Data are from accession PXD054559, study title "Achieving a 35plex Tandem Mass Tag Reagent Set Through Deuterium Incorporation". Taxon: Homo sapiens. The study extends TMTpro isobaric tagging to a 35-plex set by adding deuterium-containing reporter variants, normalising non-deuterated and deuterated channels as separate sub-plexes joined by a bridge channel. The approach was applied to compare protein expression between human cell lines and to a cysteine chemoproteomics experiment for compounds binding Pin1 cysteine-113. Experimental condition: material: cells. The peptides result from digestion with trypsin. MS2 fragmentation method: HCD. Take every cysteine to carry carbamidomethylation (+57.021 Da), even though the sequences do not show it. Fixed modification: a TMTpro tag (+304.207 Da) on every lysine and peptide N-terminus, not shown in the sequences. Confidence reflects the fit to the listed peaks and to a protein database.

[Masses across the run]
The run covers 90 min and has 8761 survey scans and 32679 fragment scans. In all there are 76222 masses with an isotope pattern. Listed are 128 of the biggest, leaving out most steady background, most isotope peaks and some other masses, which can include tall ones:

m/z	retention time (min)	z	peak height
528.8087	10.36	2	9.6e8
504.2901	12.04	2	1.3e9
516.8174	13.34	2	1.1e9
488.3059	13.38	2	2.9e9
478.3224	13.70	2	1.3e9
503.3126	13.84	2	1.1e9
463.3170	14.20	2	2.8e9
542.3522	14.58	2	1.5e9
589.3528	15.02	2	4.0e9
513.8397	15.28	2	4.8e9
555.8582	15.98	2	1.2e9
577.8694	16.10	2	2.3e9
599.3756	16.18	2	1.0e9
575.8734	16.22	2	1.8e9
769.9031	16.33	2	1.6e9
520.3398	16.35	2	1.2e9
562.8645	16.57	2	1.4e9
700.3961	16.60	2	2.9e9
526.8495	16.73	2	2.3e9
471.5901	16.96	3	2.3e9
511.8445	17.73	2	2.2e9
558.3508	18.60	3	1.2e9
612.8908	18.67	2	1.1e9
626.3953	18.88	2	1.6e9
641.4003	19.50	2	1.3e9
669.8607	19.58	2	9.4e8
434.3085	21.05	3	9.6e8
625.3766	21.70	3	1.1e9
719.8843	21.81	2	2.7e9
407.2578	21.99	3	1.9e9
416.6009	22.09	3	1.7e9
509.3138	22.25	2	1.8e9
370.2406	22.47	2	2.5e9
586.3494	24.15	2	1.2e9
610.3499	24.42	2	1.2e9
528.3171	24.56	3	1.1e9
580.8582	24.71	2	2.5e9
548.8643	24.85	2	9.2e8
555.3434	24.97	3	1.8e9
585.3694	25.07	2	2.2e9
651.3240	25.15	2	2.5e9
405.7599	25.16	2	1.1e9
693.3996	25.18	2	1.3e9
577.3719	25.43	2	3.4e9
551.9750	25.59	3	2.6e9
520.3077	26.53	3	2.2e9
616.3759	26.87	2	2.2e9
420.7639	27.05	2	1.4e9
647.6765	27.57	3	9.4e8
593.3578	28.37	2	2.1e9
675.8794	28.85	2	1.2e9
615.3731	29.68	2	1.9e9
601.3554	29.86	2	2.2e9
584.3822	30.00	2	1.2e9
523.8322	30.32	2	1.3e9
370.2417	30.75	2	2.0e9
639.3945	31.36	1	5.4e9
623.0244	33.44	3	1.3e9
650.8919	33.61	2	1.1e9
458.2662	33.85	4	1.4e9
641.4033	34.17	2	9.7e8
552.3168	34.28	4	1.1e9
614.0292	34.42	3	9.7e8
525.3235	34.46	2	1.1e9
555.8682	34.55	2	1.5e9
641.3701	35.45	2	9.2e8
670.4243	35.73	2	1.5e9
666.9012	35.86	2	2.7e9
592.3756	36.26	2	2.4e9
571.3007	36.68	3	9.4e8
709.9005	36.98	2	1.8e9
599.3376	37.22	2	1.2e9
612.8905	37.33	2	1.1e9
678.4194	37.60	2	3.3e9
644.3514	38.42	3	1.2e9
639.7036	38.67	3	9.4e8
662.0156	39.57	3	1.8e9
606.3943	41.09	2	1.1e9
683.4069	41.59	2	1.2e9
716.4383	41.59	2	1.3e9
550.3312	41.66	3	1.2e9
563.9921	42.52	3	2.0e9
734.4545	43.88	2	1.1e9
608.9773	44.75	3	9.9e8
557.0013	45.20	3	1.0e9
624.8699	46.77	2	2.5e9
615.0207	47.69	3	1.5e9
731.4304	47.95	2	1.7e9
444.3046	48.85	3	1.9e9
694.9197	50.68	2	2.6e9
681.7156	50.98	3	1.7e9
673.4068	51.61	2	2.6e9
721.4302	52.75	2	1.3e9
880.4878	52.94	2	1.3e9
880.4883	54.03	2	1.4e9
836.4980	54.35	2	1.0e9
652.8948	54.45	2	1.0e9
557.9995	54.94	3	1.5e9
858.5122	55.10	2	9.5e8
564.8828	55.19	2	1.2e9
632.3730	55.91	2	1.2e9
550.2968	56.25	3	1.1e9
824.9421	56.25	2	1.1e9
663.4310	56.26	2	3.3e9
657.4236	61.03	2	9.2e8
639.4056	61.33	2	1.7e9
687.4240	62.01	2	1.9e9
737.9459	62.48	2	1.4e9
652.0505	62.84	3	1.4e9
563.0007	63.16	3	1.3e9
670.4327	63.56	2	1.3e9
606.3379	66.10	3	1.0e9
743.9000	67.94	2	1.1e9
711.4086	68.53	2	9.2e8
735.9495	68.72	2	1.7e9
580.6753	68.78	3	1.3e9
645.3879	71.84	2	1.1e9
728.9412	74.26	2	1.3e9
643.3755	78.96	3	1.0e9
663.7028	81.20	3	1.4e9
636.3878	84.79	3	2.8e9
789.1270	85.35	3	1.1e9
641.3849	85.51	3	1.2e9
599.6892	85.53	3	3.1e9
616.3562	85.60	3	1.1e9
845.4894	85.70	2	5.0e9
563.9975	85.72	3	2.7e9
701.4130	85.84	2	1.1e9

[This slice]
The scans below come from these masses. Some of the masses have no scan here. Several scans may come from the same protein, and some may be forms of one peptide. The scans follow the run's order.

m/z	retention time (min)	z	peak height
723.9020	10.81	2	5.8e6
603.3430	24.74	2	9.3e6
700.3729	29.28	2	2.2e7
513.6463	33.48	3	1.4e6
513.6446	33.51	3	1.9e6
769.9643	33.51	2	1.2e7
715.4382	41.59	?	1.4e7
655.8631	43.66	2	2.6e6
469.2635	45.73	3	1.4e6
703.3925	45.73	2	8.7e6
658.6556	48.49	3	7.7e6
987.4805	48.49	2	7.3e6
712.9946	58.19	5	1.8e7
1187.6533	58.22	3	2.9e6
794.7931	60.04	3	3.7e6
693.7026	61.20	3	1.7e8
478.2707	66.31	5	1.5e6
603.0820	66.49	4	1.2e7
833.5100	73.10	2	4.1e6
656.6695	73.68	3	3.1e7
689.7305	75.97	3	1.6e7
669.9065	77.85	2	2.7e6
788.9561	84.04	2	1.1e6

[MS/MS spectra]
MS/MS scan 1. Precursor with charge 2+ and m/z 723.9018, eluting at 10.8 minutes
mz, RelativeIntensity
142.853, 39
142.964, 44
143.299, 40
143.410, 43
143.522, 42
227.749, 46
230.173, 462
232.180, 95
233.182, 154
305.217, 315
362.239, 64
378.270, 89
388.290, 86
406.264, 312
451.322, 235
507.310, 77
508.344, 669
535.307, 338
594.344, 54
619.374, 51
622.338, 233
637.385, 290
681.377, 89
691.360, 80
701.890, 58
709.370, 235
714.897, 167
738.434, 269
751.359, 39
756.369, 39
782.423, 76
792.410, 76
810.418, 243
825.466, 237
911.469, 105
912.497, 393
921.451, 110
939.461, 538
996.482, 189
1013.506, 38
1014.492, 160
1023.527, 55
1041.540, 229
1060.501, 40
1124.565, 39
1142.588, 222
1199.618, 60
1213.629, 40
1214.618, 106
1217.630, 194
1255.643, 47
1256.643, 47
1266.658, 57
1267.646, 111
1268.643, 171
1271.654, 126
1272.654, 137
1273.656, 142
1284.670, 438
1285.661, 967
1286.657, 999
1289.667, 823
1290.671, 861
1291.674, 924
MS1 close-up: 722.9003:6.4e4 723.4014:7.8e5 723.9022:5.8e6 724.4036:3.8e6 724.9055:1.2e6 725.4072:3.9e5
Assigned peaks:
451.322 → y1 +K
508.344 → y2 +G
637.385 → y3 +E
738.434 → y4 +T
825.466 → y5 +S
912.497 → y6 +S
1041.540 → y7 +E
406.264 → b1 +T
535.307 → b2 +E
622.338 → b3 +S
709.370 → b4 +S
810.418 → b5 +T
939.461 → b6 +E
996.482 → b7 +G
619.374 → y3-H2O
1023.527 → y7-H2O
691.360 → b4-H2O
792.410 → b5-H2O
921.451 → b6-H2O
378.270 → a1
507.310 → a2
594.344 → a3
681.377 → a4
782.423 → a5
911.469 → a6
714.897 → parent-H2O^2
305.217 → intact tag
Best hit: TESSTEGK
Match confidence: 99%

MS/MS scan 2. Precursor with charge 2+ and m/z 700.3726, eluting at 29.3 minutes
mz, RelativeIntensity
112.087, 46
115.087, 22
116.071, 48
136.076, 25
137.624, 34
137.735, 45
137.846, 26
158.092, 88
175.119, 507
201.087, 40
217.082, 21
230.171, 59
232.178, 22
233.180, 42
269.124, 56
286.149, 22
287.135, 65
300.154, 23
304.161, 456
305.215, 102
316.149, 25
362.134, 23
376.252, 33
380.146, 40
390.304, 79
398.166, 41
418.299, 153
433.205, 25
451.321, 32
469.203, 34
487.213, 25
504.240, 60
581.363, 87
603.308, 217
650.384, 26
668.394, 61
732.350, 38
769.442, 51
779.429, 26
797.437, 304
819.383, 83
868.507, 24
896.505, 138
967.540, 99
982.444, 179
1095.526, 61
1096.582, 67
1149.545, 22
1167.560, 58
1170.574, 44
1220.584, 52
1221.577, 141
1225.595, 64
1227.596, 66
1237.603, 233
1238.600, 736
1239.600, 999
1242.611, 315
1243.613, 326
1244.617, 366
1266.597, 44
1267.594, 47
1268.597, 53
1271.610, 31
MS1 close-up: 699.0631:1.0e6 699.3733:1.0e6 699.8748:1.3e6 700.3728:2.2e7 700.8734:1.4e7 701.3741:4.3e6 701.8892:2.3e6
Assigned peaks:
175.119 → y1 +R
304.161 → y2 +E
433.205 → y3 +E
504.240 → y4 +A
603.308 → y5 +V
732.350 → y6 +E
819.383 → y7 +S
982.444 → y8 +Y
418.299 → b1 +L
581.363 → b2 +Y
668.394 → b3 +S
797.437 → b4 +E
896.505 → b5 +V
967.540 → b6 +A
1096.582 → b7 +E
158.092 → y1-NH3
286.149 → y2-H2O
287.135 → y2-NH3
487.213 → y4-NH3
650.384 → b3-H2O
779.429 → b4-H2O
390.304 → a1
769.442 → a4
868.507 → a5
300.154 → int(EVA)
316.149 → int(SEV)
362.134 → int(YSE-H2O)
380.146 → int(YSE)
112.087 → imm R-NH3
136.076 → imm Y
305.215 → intact tag
Best hit: LYSEVAEER
Match confidence: 99%

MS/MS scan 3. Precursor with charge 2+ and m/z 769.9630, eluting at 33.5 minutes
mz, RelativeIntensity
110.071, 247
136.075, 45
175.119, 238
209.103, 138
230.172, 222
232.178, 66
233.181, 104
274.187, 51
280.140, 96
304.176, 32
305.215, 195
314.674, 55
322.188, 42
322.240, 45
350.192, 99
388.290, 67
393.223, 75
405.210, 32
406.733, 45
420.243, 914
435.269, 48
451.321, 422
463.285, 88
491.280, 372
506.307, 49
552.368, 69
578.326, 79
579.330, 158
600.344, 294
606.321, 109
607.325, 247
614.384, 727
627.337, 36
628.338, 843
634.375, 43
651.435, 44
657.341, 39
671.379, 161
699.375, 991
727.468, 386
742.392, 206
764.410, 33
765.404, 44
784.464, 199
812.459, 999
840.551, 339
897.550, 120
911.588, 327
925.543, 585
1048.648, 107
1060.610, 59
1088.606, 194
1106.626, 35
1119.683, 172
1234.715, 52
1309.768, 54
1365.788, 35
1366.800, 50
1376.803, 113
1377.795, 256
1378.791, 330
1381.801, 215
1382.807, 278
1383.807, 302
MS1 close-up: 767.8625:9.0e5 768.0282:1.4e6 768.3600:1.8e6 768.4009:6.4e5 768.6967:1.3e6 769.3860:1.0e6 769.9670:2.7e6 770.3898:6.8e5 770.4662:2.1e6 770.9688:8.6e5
Assigned peaks:
451.321 → y1 +K
614.384 → y2 +Y
727.468 → y3 +I
840.551 → y4 +L
911.588 → y5 +A
1048.648 → y6 +H
1119.683 → y7 +A
420.243 → b1 +D
491.280 → b2 +A
628.338 → b3 +H
699.375 → b4 +A
350.192 → b4^2
812.459 → b5 +L
406.733 → b5^2
925.543 → b6 +I
1088.606 → b7 +Y
463.285 → a2
600.344 → a3
671.379 → a4
784.464 → a5
897.550 → a6
1060.610 → a7
209.103 → int(AH)
280.140 → int(AHA)
322.188 → int(HAL)
393.223 → int(AHAL)
435.269 → int(HALI)
110.071 → imm H
136.075 → imm Y
305.215 → intact tag
Best hit: DAHALIYK
Match confidence: 99%

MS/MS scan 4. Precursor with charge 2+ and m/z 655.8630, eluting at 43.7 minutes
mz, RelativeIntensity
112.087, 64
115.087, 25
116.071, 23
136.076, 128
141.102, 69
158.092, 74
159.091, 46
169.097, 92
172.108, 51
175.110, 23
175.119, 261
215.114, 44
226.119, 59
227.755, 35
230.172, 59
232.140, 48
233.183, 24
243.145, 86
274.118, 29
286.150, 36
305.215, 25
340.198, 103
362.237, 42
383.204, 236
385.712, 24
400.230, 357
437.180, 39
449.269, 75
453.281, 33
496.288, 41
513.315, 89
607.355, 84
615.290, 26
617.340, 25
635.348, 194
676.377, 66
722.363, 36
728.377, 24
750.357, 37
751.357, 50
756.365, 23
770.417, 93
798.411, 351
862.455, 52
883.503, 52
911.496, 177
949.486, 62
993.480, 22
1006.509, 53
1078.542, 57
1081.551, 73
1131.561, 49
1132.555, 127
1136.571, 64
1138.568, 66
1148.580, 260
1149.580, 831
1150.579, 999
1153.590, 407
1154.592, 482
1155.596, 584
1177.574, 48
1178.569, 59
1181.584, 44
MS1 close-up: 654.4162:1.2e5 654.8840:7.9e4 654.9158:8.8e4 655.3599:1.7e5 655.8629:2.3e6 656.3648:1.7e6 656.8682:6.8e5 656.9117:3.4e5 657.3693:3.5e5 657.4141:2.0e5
Assigned peaks:
175.119 → y1 +R
232.140 → y2 +G
400.230 → y4 +PA
513.315 → y5 +L
676.377 → y6 +Y
862.455 → y7 +W
949.486 → y8 +S
362.237 → b1 +G
449.269 → b2 +S
635.348 → b3 +W
798.411 → b4 +Y
911.496 → b5 +L
158.092 → y1-NH3
215.114 → y2-NH3
286.150 → y3-NH3
383.204 → y4-NH3
496.288 → y5-NH3
617.340 → b3-H2O
607.355 → a3
770.417 → a4
883.503 → a5
226.119 → int(PAG)
437.180 → int(SWY)
112.087 → imm R-NH3
136.076 → imm Y
159.091 → imm W
305.215 → intact tag
Best hit: GSWYLPAGR
Match confidence: 99%

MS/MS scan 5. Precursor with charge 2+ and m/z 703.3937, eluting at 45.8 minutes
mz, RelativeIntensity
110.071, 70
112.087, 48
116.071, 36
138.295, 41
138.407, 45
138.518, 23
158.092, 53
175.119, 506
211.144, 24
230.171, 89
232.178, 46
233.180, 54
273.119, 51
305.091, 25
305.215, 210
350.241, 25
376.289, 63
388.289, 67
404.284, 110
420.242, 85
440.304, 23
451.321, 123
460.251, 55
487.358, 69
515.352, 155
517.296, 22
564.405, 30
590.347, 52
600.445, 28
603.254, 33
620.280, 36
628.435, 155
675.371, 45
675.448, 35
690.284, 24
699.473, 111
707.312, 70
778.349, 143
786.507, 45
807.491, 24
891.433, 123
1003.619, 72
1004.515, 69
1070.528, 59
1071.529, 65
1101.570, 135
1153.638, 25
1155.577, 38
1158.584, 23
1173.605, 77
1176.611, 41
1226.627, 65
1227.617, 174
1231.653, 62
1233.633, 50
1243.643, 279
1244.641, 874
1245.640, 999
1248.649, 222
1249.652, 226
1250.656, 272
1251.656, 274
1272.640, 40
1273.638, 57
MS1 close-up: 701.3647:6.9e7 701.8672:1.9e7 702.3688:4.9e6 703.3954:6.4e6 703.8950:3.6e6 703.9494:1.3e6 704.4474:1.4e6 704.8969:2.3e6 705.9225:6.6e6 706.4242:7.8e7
Assigned peaks:
175.119 → y1 +R
460.251 → y4 +GLD
620.280 → y5 +C
707.312 → y6 +S
778.349 → y7 +A
891.433 → y8 +L
1004.515 → y9 +L
515.352 → b2 +PL
628.435 → b3 +L
699.473 → b4 +A
786.507 → b5 +S
1231.653 → b9
158.092 → y1-NH3
273.119 → y2-NH3
603.254 → y5-NH3
690.284 → y6-NH3
487.358 → a2
600.445 → a3
305.091 → int(SCG)
112.087 → imm R-NH3
305.215 → intact tag
Best hit: PLLASCGLDR
Match confidence: 99%

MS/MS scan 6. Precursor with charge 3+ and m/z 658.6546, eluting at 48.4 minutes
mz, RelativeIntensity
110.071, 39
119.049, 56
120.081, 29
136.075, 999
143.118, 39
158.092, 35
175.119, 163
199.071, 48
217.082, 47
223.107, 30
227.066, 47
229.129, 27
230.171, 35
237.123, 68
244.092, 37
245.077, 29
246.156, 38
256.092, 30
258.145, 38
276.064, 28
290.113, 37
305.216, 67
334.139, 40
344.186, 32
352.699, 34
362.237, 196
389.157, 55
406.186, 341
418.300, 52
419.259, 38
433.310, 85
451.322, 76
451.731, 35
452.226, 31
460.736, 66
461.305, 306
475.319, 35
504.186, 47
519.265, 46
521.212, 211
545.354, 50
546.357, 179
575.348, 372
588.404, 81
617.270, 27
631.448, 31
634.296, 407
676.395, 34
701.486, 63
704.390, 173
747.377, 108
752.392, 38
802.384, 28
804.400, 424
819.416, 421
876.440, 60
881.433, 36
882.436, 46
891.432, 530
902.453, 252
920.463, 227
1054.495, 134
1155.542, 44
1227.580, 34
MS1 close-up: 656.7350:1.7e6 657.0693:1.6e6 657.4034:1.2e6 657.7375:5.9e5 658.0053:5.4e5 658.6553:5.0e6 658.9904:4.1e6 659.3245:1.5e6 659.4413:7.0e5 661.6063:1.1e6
Assigned peaks:
175.119 → y1 +R
246.156 → y2 +A
406.186 → y3 +C
521.212 → y4 +D
634.296 → y5 +L
747.377 → y6 +I
804.400 → y7 +G
891.432 → y8 +S
1054.495 → y9 +Y
1155.542 → y10 +T
362.237 → b1 +G
461.305 → b2 +V
575.348 → b3 +N
704.390 → b4 +E
819.416 → b5 +D
920.463 → b6 +T
1227.580 → b9 +YSG
158.092 → y1-NH3
229.129 → y2-NH3
389.157 → y3-NH3
504.186 → y4-NH3
617.270 → y5-NH3
802.384 → b5-NH3
902.453 → b6-H2O
433.310 → a2
676.395 → a4
199.071 → int(DT-H2O)
217.082 → int(DT)
227.066 → int(ED-H2O)
244.092 → int(NE)
245.077 → int(ED)
258.145 → int(SGI)
276.064 → int(DC)
136.075 → imm Y
305.216 → intact tag
Best hit: GVNEDTYSGILDCAR
Match confidence: 99%

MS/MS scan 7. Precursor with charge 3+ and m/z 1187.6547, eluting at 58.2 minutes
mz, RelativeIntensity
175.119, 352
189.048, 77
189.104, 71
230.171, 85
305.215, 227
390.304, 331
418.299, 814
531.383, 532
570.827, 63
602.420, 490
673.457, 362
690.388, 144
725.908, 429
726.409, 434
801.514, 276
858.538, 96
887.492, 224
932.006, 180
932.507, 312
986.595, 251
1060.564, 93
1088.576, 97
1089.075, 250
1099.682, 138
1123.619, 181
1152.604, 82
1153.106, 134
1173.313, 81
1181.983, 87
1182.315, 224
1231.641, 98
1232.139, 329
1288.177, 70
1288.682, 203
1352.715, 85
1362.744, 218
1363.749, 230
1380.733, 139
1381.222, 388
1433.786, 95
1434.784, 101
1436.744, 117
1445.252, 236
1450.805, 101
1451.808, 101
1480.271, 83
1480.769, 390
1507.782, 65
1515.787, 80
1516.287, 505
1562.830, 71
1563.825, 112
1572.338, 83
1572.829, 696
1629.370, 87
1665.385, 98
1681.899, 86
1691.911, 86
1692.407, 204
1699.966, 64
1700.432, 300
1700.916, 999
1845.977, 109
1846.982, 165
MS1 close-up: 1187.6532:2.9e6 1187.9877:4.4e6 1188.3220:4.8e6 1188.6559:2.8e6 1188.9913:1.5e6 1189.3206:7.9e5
Assigned peaks:
175.119 → y1 +R
887.492 → y8
570.827 → y10^2 +PR
690.388 → y13^2 +PAA
1450.805 → y14 +A
725.908 → y14^2
932.006 → y18^2
1088.576 → y22^2
1152.604 → y23^2 +Q
1231.641 → y25^2 +SA
1288.177 → y26^2 +L
1380.733 → y28^2 +GQ
1480.271 → y30^2 +AQ
1515.787 → y31^2 +A
1572.338 → y32^2 +L
418.299 → b1 +I
531.383 → b2 +L
602.420 → b3 +A
673.457 → b4 +A
801.514 → b5 +Q
858.538 → b6 +G
986.595 → b7 +Q
1099.682 → b8 +L
1123.619 → y10-NH3
1362.744 → y13-NH3
1433.786 → y14-NH3
1562.830 → y15-NH3
1845.977 → y18-NH3
1563.825 → y32-NH3^2
390.304 → a1
1181.983 → parent-NH3^3
305.215 → intact tag
726.409 → y14^2 M+1
932.507 → y18^2 M+1
1153.106 → y23^2 M+1
1182.315 → parent-NH3^3 M+1
1288.682 → y26^2 M+1
1363.749 → y13-NH3 M+1
1434.784 → y14-NH3 M+1
1451.808 → y14 M+1
1846.982 → y18-NH3 M+1
Best hit: ILAAQGQLSAQGGAQPSVEAPAAPRPTATQLTR
Match confidence: 99%

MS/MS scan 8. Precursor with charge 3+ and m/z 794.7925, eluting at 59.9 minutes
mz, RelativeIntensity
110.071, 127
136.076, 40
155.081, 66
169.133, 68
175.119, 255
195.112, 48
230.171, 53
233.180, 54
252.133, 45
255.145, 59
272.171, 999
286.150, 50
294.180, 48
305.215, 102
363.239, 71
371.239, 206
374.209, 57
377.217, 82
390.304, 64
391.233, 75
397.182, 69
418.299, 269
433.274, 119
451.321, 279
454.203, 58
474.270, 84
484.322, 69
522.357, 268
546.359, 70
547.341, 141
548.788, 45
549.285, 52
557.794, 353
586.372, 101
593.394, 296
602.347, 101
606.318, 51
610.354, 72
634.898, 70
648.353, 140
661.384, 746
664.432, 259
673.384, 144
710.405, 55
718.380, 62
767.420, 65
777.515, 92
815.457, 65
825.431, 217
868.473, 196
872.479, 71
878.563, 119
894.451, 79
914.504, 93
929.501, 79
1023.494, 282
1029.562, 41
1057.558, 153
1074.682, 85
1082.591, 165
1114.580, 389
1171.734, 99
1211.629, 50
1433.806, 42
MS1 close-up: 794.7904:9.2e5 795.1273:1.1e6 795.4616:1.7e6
Assigned peaks:
451.321 → y1 +K
522.357 → y2 +A
593.394 → y3 +A
664.432 → y4 +A
777.515 → y5 +L
878.563 → y6 +T
1074.682 → y8 +PV
1171.734 → y9 +P
586.372 → y9^2
634.898 → y10^2 +P
433.274 → b1 +Q
546.359 → b2 +L
661.384 → b3 +D
815.457 → b5 +PG
872.479 → b6 +G
929.501 → b7 +G
1057.558 → b8 +Q
1114.580 → b9 +G
1211.629 → b10 +P
1029.562 → a8
252.133 → int(GPP)
294.180 → int(PPV)
391.233 → int(PPPV)
397.182 → int(PGGGQ)
454.203 → int(PGGGQG)
305.215 → intact tag
Best hit: QLDPGGGQGPPPVTLAAAK
Match confidence: 99%

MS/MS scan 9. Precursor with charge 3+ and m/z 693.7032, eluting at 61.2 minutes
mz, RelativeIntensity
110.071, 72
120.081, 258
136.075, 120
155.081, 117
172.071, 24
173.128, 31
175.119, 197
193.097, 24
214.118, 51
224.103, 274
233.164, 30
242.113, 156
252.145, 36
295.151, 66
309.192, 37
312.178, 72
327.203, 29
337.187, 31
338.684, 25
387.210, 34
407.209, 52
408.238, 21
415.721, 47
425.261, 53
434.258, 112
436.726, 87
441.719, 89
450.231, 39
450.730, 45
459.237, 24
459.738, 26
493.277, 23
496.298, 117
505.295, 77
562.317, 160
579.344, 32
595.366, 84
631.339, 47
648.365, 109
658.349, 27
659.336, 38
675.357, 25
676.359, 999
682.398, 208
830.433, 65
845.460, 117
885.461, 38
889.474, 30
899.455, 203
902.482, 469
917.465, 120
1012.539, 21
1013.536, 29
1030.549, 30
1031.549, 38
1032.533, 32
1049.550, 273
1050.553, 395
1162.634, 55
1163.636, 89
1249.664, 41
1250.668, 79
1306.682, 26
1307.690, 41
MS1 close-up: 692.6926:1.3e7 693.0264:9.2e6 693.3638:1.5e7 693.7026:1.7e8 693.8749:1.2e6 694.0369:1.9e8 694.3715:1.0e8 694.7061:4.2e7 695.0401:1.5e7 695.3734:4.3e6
Assigned peaks:
175.119 → y1 +R
312.178 → y2 +H
425.261 → y3 +L
496.298 → y4 +A
595.366 → y5 +V
682.398 → y6 +S
845.460 → y7 +Y
902.482 → y8 +G
1049.550 → y9 +F
1162.634 → y10 +L
1249.664 → y11 +S
1306.682 → y12 +G
434.258 → b1 +E
505.295 → b2 +A
562.317 → b3 +G
676.359 → b4 +N
830.433 → b6 +PG
917.465 → b7 +S
1030.549 → b8 +L
295.151 → y2-NH3
408.238 → y3-NH3
885.461 → y8-NH3
1031.549 → y9-H2O
1032.533 → y9-NH3
658.349 → b4-H2O
659.336 → b4-NH3
899.455 → b7-H2O
1012.539 → b8-H2O
648.365 → a4
889.474 → a7
155.081 → int(PG)
172.071 → int(GN)
224.103 → int(PGS-H2O)
242.113 → int(PGS)
110.071 → imm H
120.081 → imm F
136.075 → imm Y
1307.690 → y12 M+1
Best hit: EAGNPGSLFGYSVALHR
Match confidence: 99%

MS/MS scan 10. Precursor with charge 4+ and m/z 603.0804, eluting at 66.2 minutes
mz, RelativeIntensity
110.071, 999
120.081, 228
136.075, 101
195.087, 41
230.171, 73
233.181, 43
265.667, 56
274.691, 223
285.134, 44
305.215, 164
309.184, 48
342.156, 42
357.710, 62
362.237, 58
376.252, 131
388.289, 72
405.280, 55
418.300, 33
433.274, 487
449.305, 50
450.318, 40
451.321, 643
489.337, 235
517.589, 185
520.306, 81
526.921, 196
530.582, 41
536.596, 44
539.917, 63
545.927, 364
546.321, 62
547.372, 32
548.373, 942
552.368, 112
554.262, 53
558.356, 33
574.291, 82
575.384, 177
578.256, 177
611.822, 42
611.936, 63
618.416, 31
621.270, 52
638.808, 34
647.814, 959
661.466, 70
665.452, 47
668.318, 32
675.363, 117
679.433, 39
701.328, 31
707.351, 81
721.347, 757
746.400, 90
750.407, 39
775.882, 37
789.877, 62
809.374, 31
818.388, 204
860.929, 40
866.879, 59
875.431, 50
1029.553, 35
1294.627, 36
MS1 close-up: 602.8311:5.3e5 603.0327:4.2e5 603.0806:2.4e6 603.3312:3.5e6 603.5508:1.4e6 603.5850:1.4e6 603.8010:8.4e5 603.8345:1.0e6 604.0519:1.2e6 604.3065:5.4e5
Assigned peaks:
451.321 → y1 +K
548.373 → y2 +P
274.691 → y2^2
661.466 → y3 +L
558.356 → y7^2
362.237 → b1 +G
433.274 → b2 +A
1294.627 → b10
789.877 → b12^2 +FH
818.388 → b13^2 +G
809.374 → b13-H2O^2
405.280 → a2
195.087 → int(HG)
285.134 → int(FH)
342.156 → int(FHG)
110.071 → imm H
120.081 → imm F
305.215 → intact tag
Best hit: GAPPSSNIEDFHGLLPK with a sodium ion in place of a proton (+21.982 Da); the site is not settled
Match confidence: 90%

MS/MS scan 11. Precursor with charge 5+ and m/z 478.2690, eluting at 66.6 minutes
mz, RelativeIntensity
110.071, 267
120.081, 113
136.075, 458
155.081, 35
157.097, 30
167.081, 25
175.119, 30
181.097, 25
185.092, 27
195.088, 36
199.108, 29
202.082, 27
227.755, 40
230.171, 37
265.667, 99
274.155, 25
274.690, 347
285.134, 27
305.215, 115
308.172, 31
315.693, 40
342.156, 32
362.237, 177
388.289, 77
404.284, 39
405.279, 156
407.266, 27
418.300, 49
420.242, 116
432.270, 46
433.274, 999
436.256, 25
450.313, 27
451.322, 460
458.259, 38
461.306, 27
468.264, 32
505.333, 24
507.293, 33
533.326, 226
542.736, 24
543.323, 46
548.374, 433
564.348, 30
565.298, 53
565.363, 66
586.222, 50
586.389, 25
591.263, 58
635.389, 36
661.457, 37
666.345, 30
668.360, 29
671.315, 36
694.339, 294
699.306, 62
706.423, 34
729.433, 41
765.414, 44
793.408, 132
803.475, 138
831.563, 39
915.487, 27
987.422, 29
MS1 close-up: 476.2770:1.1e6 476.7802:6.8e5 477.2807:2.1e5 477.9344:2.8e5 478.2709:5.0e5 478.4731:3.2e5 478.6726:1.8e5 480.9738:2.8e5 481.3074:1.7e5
Compared with scan 10, this peptide measures about 21.98 Da lighter. The peaks in common include that scan's b1, b2, y1, y2, y2^2 and y3.
Assigned peaks:
451.322 → y1 +K
548.374 → y2 +P
274.690 → y2^2
661.457 → y3 +L
831.563 → y5 +GL
362.237 → b1 +G
433.274 → b2 +A
915.487 → b7
405.279 → a2
157.097 → int(PS-CO)
167.081 → int(PS-H2O)
185.092 → int(PS)
195.088 → int(HG)
202.082 → int(SN)
285.134 → int(FH)
308.172 → int(HGL)
342.156 → int(FHG)
110.071 → imm H
120.081 → imm F
305.215 → intact tag
Best hit: GAPPSSNIEDFHGLLPK
Match confidence: 90%

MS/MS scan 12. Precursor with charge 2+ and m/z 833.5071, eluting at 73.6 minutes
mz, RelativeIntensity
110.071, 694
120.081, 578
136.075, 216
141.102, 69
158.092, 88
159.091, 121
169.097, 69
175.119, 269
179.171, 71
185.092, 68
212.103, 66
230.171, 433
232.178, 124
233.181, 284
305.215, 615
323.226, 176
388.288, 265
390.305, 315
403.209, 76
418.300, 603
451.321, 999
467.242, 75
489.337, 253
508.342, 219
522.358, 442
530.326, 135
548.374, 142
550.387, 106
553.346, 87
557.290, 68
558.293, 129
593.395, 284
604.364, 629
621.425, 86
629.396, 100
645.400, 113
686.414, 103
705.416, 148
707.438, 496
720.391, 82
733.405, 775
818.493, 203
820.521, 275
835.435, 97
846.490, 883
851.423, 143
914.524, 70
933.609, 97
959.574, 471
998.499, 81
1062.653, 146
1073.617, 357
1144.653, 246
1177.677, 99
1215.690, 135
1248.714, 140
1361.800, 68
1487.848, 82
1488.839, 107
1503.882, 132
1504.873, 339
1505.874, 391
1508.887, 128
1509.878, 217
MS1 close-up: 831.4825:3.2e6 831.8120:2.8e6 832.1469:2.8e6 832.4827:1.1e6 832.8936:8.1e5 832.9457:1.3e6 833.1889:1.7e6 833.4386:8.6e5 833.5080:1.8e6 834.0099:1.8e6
Assigned peaks:
451.321 → y1 +K
522.358 → y2 +A
593.395 → y3 +A
707.438 → y4 +N
820.521 → y5 +I
933.609 → y6 +L
1062.653 → y7 +E
1177.677 → y8 +D
1248.714 → y9 +A
418.300 → b1 +L
489.337 → b2 +A
604.364 → b3 +D
733.405 → b4 +E
846.490 → b5 +L
959.574 → b6 +I
1073.617 → b7 +N
1144.653 → b8 +A
1215.690 → b9 +A
390.305 → a1
705.416 → a4
818.493 → a5
305.215 → intact tag
Best hit: LADELINAAK
Match confidence: 99%

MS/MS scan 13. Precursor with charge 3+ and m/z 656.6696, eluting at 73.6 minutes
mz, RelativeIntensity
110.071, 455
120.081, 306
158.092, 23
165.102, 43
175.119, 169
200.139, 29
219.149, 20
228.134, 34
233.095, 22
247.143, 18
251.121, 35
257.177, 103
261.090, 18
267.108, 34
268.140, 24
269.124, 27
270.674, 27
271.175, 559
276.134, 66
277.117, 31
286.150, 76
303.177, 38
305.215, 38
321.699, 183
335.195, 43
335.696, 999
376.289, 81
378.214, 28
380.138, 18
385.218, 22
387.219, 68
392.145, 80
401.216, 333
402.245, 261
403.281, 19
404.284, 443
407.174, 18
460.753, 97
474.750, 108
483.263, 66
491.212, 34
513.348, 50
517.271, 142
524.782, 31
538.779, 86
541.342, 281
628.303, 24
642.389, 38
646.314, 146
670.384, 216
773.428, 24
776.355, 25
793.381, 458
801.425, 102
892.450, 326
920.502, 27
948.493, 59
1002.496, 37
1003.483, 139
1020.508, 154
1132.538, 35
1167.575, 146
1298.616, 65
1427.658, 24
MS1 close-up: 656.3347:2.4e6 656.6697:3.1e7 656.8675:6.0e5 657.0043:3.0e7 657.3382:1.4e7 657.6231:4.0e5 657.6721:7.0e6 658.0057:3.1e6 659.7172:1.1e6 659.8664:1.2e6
Assigned peaks:
175.119 → y1 +R
303.177 → y2 +Q
402.245 → y3 +V
517.271 → y4 +D
646.314 → y5 +E
793.381 → y6 +F
892.450 → y7 +V
1020.508 → y8 +Q
1167.575 → y9 +F
1298.616 → y10 +M
1427.658 → y11 +E
404.284 → b1 +V
541.342 → b2 +H
271.175 → b2^2
670.384 → b3 +E
335.696 → b3^2
801.425 → b4 +M
401.216 → b4^2
948.493 → b5 +F
474.750 → b5^2
538.779 → b6^2 +Q
158.092 → y1-NH3
286.150 → y2-NH3
385.218 → y3-NH3
628.303 → y5-H2O
776.355 → y6-NH3
1002.496 → y8-H2O
1003.483 → y8-NH3
376.289 → a1
513.348 → a2
642.389 → a3
773.428 → a4
920.502 → a5
200.139 → int(QV-CO)
219.149 → int(VF-CO)
228.134 → int(QV)
233.095 → int(EM-CO)
247.143 → int(VF)
261.090 → int(EM)
267.108 → int(HE)
276.134 → int(FQ)
277.117 → int(FE)
392.145 → int(FED)
407.174 → int(MFQ)
491.212 → int(VFED)
110.071 → imm H
120.081 → imm F
305.215 → intact tag
Best hit: VHEMFQVFEDVQR
Match confidence: 99%

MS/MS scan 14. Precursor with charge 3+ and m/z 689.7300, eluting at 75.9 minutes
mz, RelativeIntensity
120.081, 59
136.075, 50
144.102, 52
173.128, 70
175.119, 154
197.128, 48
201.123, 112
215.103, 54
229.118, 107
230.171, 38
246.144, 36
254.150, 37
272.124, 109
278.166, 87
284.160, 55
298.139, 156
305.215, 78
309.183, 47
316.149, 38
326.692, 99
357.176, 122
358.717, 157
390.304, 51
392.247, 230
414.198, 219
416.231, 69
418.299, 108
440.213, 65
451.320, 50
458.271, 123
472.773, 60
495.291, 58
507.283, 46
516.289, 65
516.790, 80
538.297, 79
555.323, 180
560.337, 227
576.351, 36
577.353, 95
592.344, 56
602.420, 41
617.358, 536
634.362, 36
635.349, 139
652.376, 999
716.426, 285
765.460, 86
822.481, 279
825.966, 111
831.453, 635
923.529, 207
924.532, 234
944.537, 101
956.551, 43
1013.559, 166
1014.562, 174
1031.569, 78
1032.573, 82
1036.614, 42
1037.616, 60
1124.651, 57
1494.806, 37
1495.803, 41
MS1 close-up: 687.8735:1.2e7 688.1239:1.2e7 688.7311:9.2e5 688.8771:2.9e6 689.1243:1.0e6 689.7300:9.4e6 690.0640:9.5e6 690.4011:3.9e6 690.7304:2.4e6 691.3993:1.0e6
Assigned peaks:
175.119 → y1 +R
458.271 → y4 +PVS
555.323 → y5 +P
278.166 → y5^2
652.376 → y6 +P
326.692 → y6^2
765.460 → y7 +L
822.481 → y8 +G
923.529 → y9 +T
1036.614 → y10 +L
392.247 → b1 +S
560.337 → b3 +PA
617.358 → b4 +G
716.426 → b5 +V
831.453 → b6 +D
944.537 → b7 +L
1031.569 → b8 +S
538.297 → y5-NH3
634.362 → y6-H2O
635.349 → y6-NH3
1013.559 → b8-H2O
173.128 → int(LS-CO)
197.128 → int(PV)
201.123 → int(LS)
215.103 → int(VD)
229.118 → int(DL)
272.124 → int(GVD)
284.160 → int(PVS)
298.139 → int(DLS-H2O)
316.149 → int(DLS)
440.213 → int(PAGVD)
305.215 → intact tag
924.532 → y9 M+1
1014.562 → b8-H2O M+1
1032.573 → b8 M+1
Best hit: SPAGVDLSLTGLPPPVSR
Match confidence: 99%

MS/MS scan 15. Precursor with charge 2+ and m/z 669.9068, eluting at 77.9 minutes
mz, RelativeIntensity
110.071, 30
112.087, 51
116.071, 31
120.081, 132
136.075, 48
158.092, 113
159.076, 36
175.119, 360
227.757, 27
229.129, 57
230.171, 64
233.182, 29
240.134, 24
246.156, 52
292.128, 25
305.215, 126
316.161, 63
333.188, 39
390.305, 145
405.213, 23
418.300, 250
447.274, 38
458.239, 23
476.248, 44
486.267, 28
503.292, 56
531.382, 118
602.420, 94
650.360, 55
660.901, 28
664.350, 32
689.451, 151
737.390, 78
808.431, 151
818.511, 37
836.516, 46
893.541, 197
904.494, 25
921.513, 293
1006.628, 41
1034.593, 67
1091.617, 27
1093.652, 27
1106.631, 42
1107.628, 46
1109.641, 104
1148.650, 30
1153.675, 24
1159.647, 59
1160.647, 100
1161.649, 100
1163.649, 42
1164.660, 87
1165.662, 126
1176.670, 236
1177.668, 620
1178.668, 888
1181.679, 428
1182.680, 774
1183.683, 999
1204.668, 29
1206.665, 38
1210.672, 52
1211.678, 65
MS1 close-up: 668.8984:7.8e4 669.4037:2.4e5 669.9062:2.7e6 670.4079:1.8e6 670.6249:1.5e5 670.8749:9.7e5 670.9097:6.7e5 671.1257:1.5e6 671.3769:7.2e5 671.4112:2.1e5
Assigned peaks:
175.119 → y1 +R
246.156 → y2 +A
333.188 → y3 +S
503.292 → y5 +GL
650.360 → y6 +F
737.390 → y7 +S
808.431 → y8 +A
921.513 → y9 +L
418.300 → b1 +I
531.382 → b2 +L
602.420 → b3 +A
689.451 → b4 +S
836.516 → b5 +F
893.541 → b6 +G
1006.628 → b7 +L
1093.652 → b8 +S
158.092 → y1-NH3
229.129 → y2-NH3
316.161 → y3-NH3
486.267 → y5-NH3
904.494 → y9-NH3
818.511 → b5-H2O
390.305 → a1
660.901 → parent-H2O^2
292.128 → int(SFG)
405.213 → int(SFGL)
112.087 → imm R-NH3
120.081 → imm F
305.215 → intact tag
Best hit: ILASFGLSAR
Match confidence: 99%

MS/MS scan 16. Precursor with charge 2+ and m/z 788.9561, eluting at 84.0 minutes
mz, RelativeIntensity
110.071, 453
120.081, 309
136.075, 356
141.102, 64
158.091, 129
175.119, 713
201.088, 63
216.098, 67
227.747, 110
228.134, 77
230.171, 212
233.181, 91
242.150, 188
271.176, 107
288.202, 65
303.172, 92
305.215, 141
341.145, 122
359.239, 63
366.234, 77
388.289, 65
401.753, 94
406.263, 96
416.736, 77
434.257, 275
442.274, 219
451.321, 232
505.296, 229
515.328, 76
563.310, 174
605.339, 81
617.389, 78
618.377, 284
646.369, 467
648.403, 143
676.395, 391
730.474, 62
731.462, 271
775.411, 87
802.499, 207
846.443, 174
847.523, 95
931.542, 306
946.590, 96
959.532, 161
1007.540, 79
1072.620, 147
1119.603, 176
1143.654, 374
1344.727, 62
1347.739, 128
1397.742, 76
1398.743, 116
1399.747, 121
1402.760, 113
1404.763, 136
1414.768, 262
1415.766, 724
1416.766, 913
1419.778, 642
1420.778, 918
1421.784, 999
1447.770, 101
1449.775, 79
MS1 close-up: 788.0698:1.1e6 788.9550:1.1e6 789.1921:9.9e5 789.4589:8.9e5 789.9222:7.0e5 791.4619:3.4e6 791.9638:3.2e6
Assigned peaks:
175.119 → y1 +R
288.202 → y2 +I
359.239 → y3 +A
515.328 → y5 +GV
646.369 → y6 +M
775.411 → y7 +E
846.443 → y8 +A
959.532 → y9 +L
1072.620 → y10 +L
1143.654 → y11 +A
434.257 → b1 +E
505.296 → b2 +A
618.377 → b3 +L
731.462 → b4 +L
802.499 → b5 +A
931.542 → b6 +E
1119.603 → b8 +MG
158.091 → y1-NH3
271.176 → y2-NH3
406.263 → a1
228.134 → int(GVA)
305.215 → intact tag
Best hit: EALLAEMGVAIR
Match confidence: 99%

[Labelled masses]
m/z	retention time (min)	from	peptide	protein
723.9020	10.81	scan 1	TESSTEGK	MATR3
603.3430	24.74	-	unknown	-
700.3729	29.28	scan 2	LYSEVAEER	CEP131
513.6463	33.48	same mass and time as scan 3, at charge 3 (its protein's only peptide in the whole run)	DAHALIYK	MRPL39 (rests on one peptide)
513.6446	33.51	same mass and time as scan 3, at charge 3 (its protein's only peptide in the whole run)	DAHALIYK	MRPL39 (rests on one peptide)
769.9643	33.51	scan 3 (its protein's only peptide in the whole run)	DAHALIYK	MRPL39 (rests on one peptide)
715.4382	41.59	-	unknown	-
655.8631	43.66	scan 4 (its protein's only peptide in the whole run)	GSWYLPAGR	NUDT18 (rests on one peptide)
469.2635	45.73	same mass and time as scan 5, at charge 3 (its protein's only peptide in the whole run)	PLLASCGLDR	WDR74 (rests on one peptide)
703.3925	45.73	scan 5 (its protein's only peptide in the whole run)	PLLASCGLDR	WDR74 (rests on one peptide)
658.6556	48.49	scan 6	GVNEDTYSGILDCAR	SLC25A22
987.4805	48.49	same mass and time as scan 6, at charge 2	GVNEDTYSGILDCAR	SLC25A22
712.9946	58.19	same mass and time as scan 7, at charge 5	ILAAQGQLSAQGGAQPSVEAPAAPRPTATQLTR	SLC25A22
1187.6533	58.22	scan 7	ILAAQGQLSAQGGAQPSVEAPAAPRPTATQLTR	SLC25A22
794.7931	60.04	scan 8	QLDPGGGQGPPPVTLAAAK	ITGA3
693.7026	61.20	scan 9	EAGNPGSLFGYSVALHR	ITGA3
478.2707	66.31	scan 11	GAPPSSNIEDFHGLLPK	MATR3
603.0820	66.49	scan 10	GAPPSSNIEDFHGLLPK and a sodium ion in place of a proton (+21.982 Da), position not fixed by the fragments	MATR3
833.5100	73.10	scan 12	LADELINAAK	RPS5
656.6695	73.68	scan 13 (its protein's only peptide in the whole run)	VHEMFQVFEDVQR	ABCD1 (rests on one peptide)
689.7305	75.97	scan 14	SPAGVDLSLTGLPPPVSR	CEP131
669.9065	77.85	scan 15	ILASFGLSAR	MATR3
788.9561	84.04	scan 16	EALLAEMGVAIR	KIF1B

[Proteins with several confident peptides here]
- Scans 1, 10, 11 and 15: 3 peptides of Matrin-3 (MATR3, P43243). These scans cover residues 111-120, 271-287 and 618-625 of its 847 residues.
- Scans 2 and 14: 2 peptides of Centrosomal protein of 131 kDa (CEP131, Q9UPN4). These scans cover residues 14-31 and 796-804 of its 1083 residues.
- Scans 6 and 7: 2 peptides of Mitochondrial glutamate carrier 1 (SLC25A22, Q9H936). These scans cover residues 143-175 and 259-273 of its 323 residues.
- Scans 8 and 9: 2 peptides of Integrin alpha-3 (ITGA3, P26006). These scans cover residues 44-60 and 876-894 of its 1051 residues.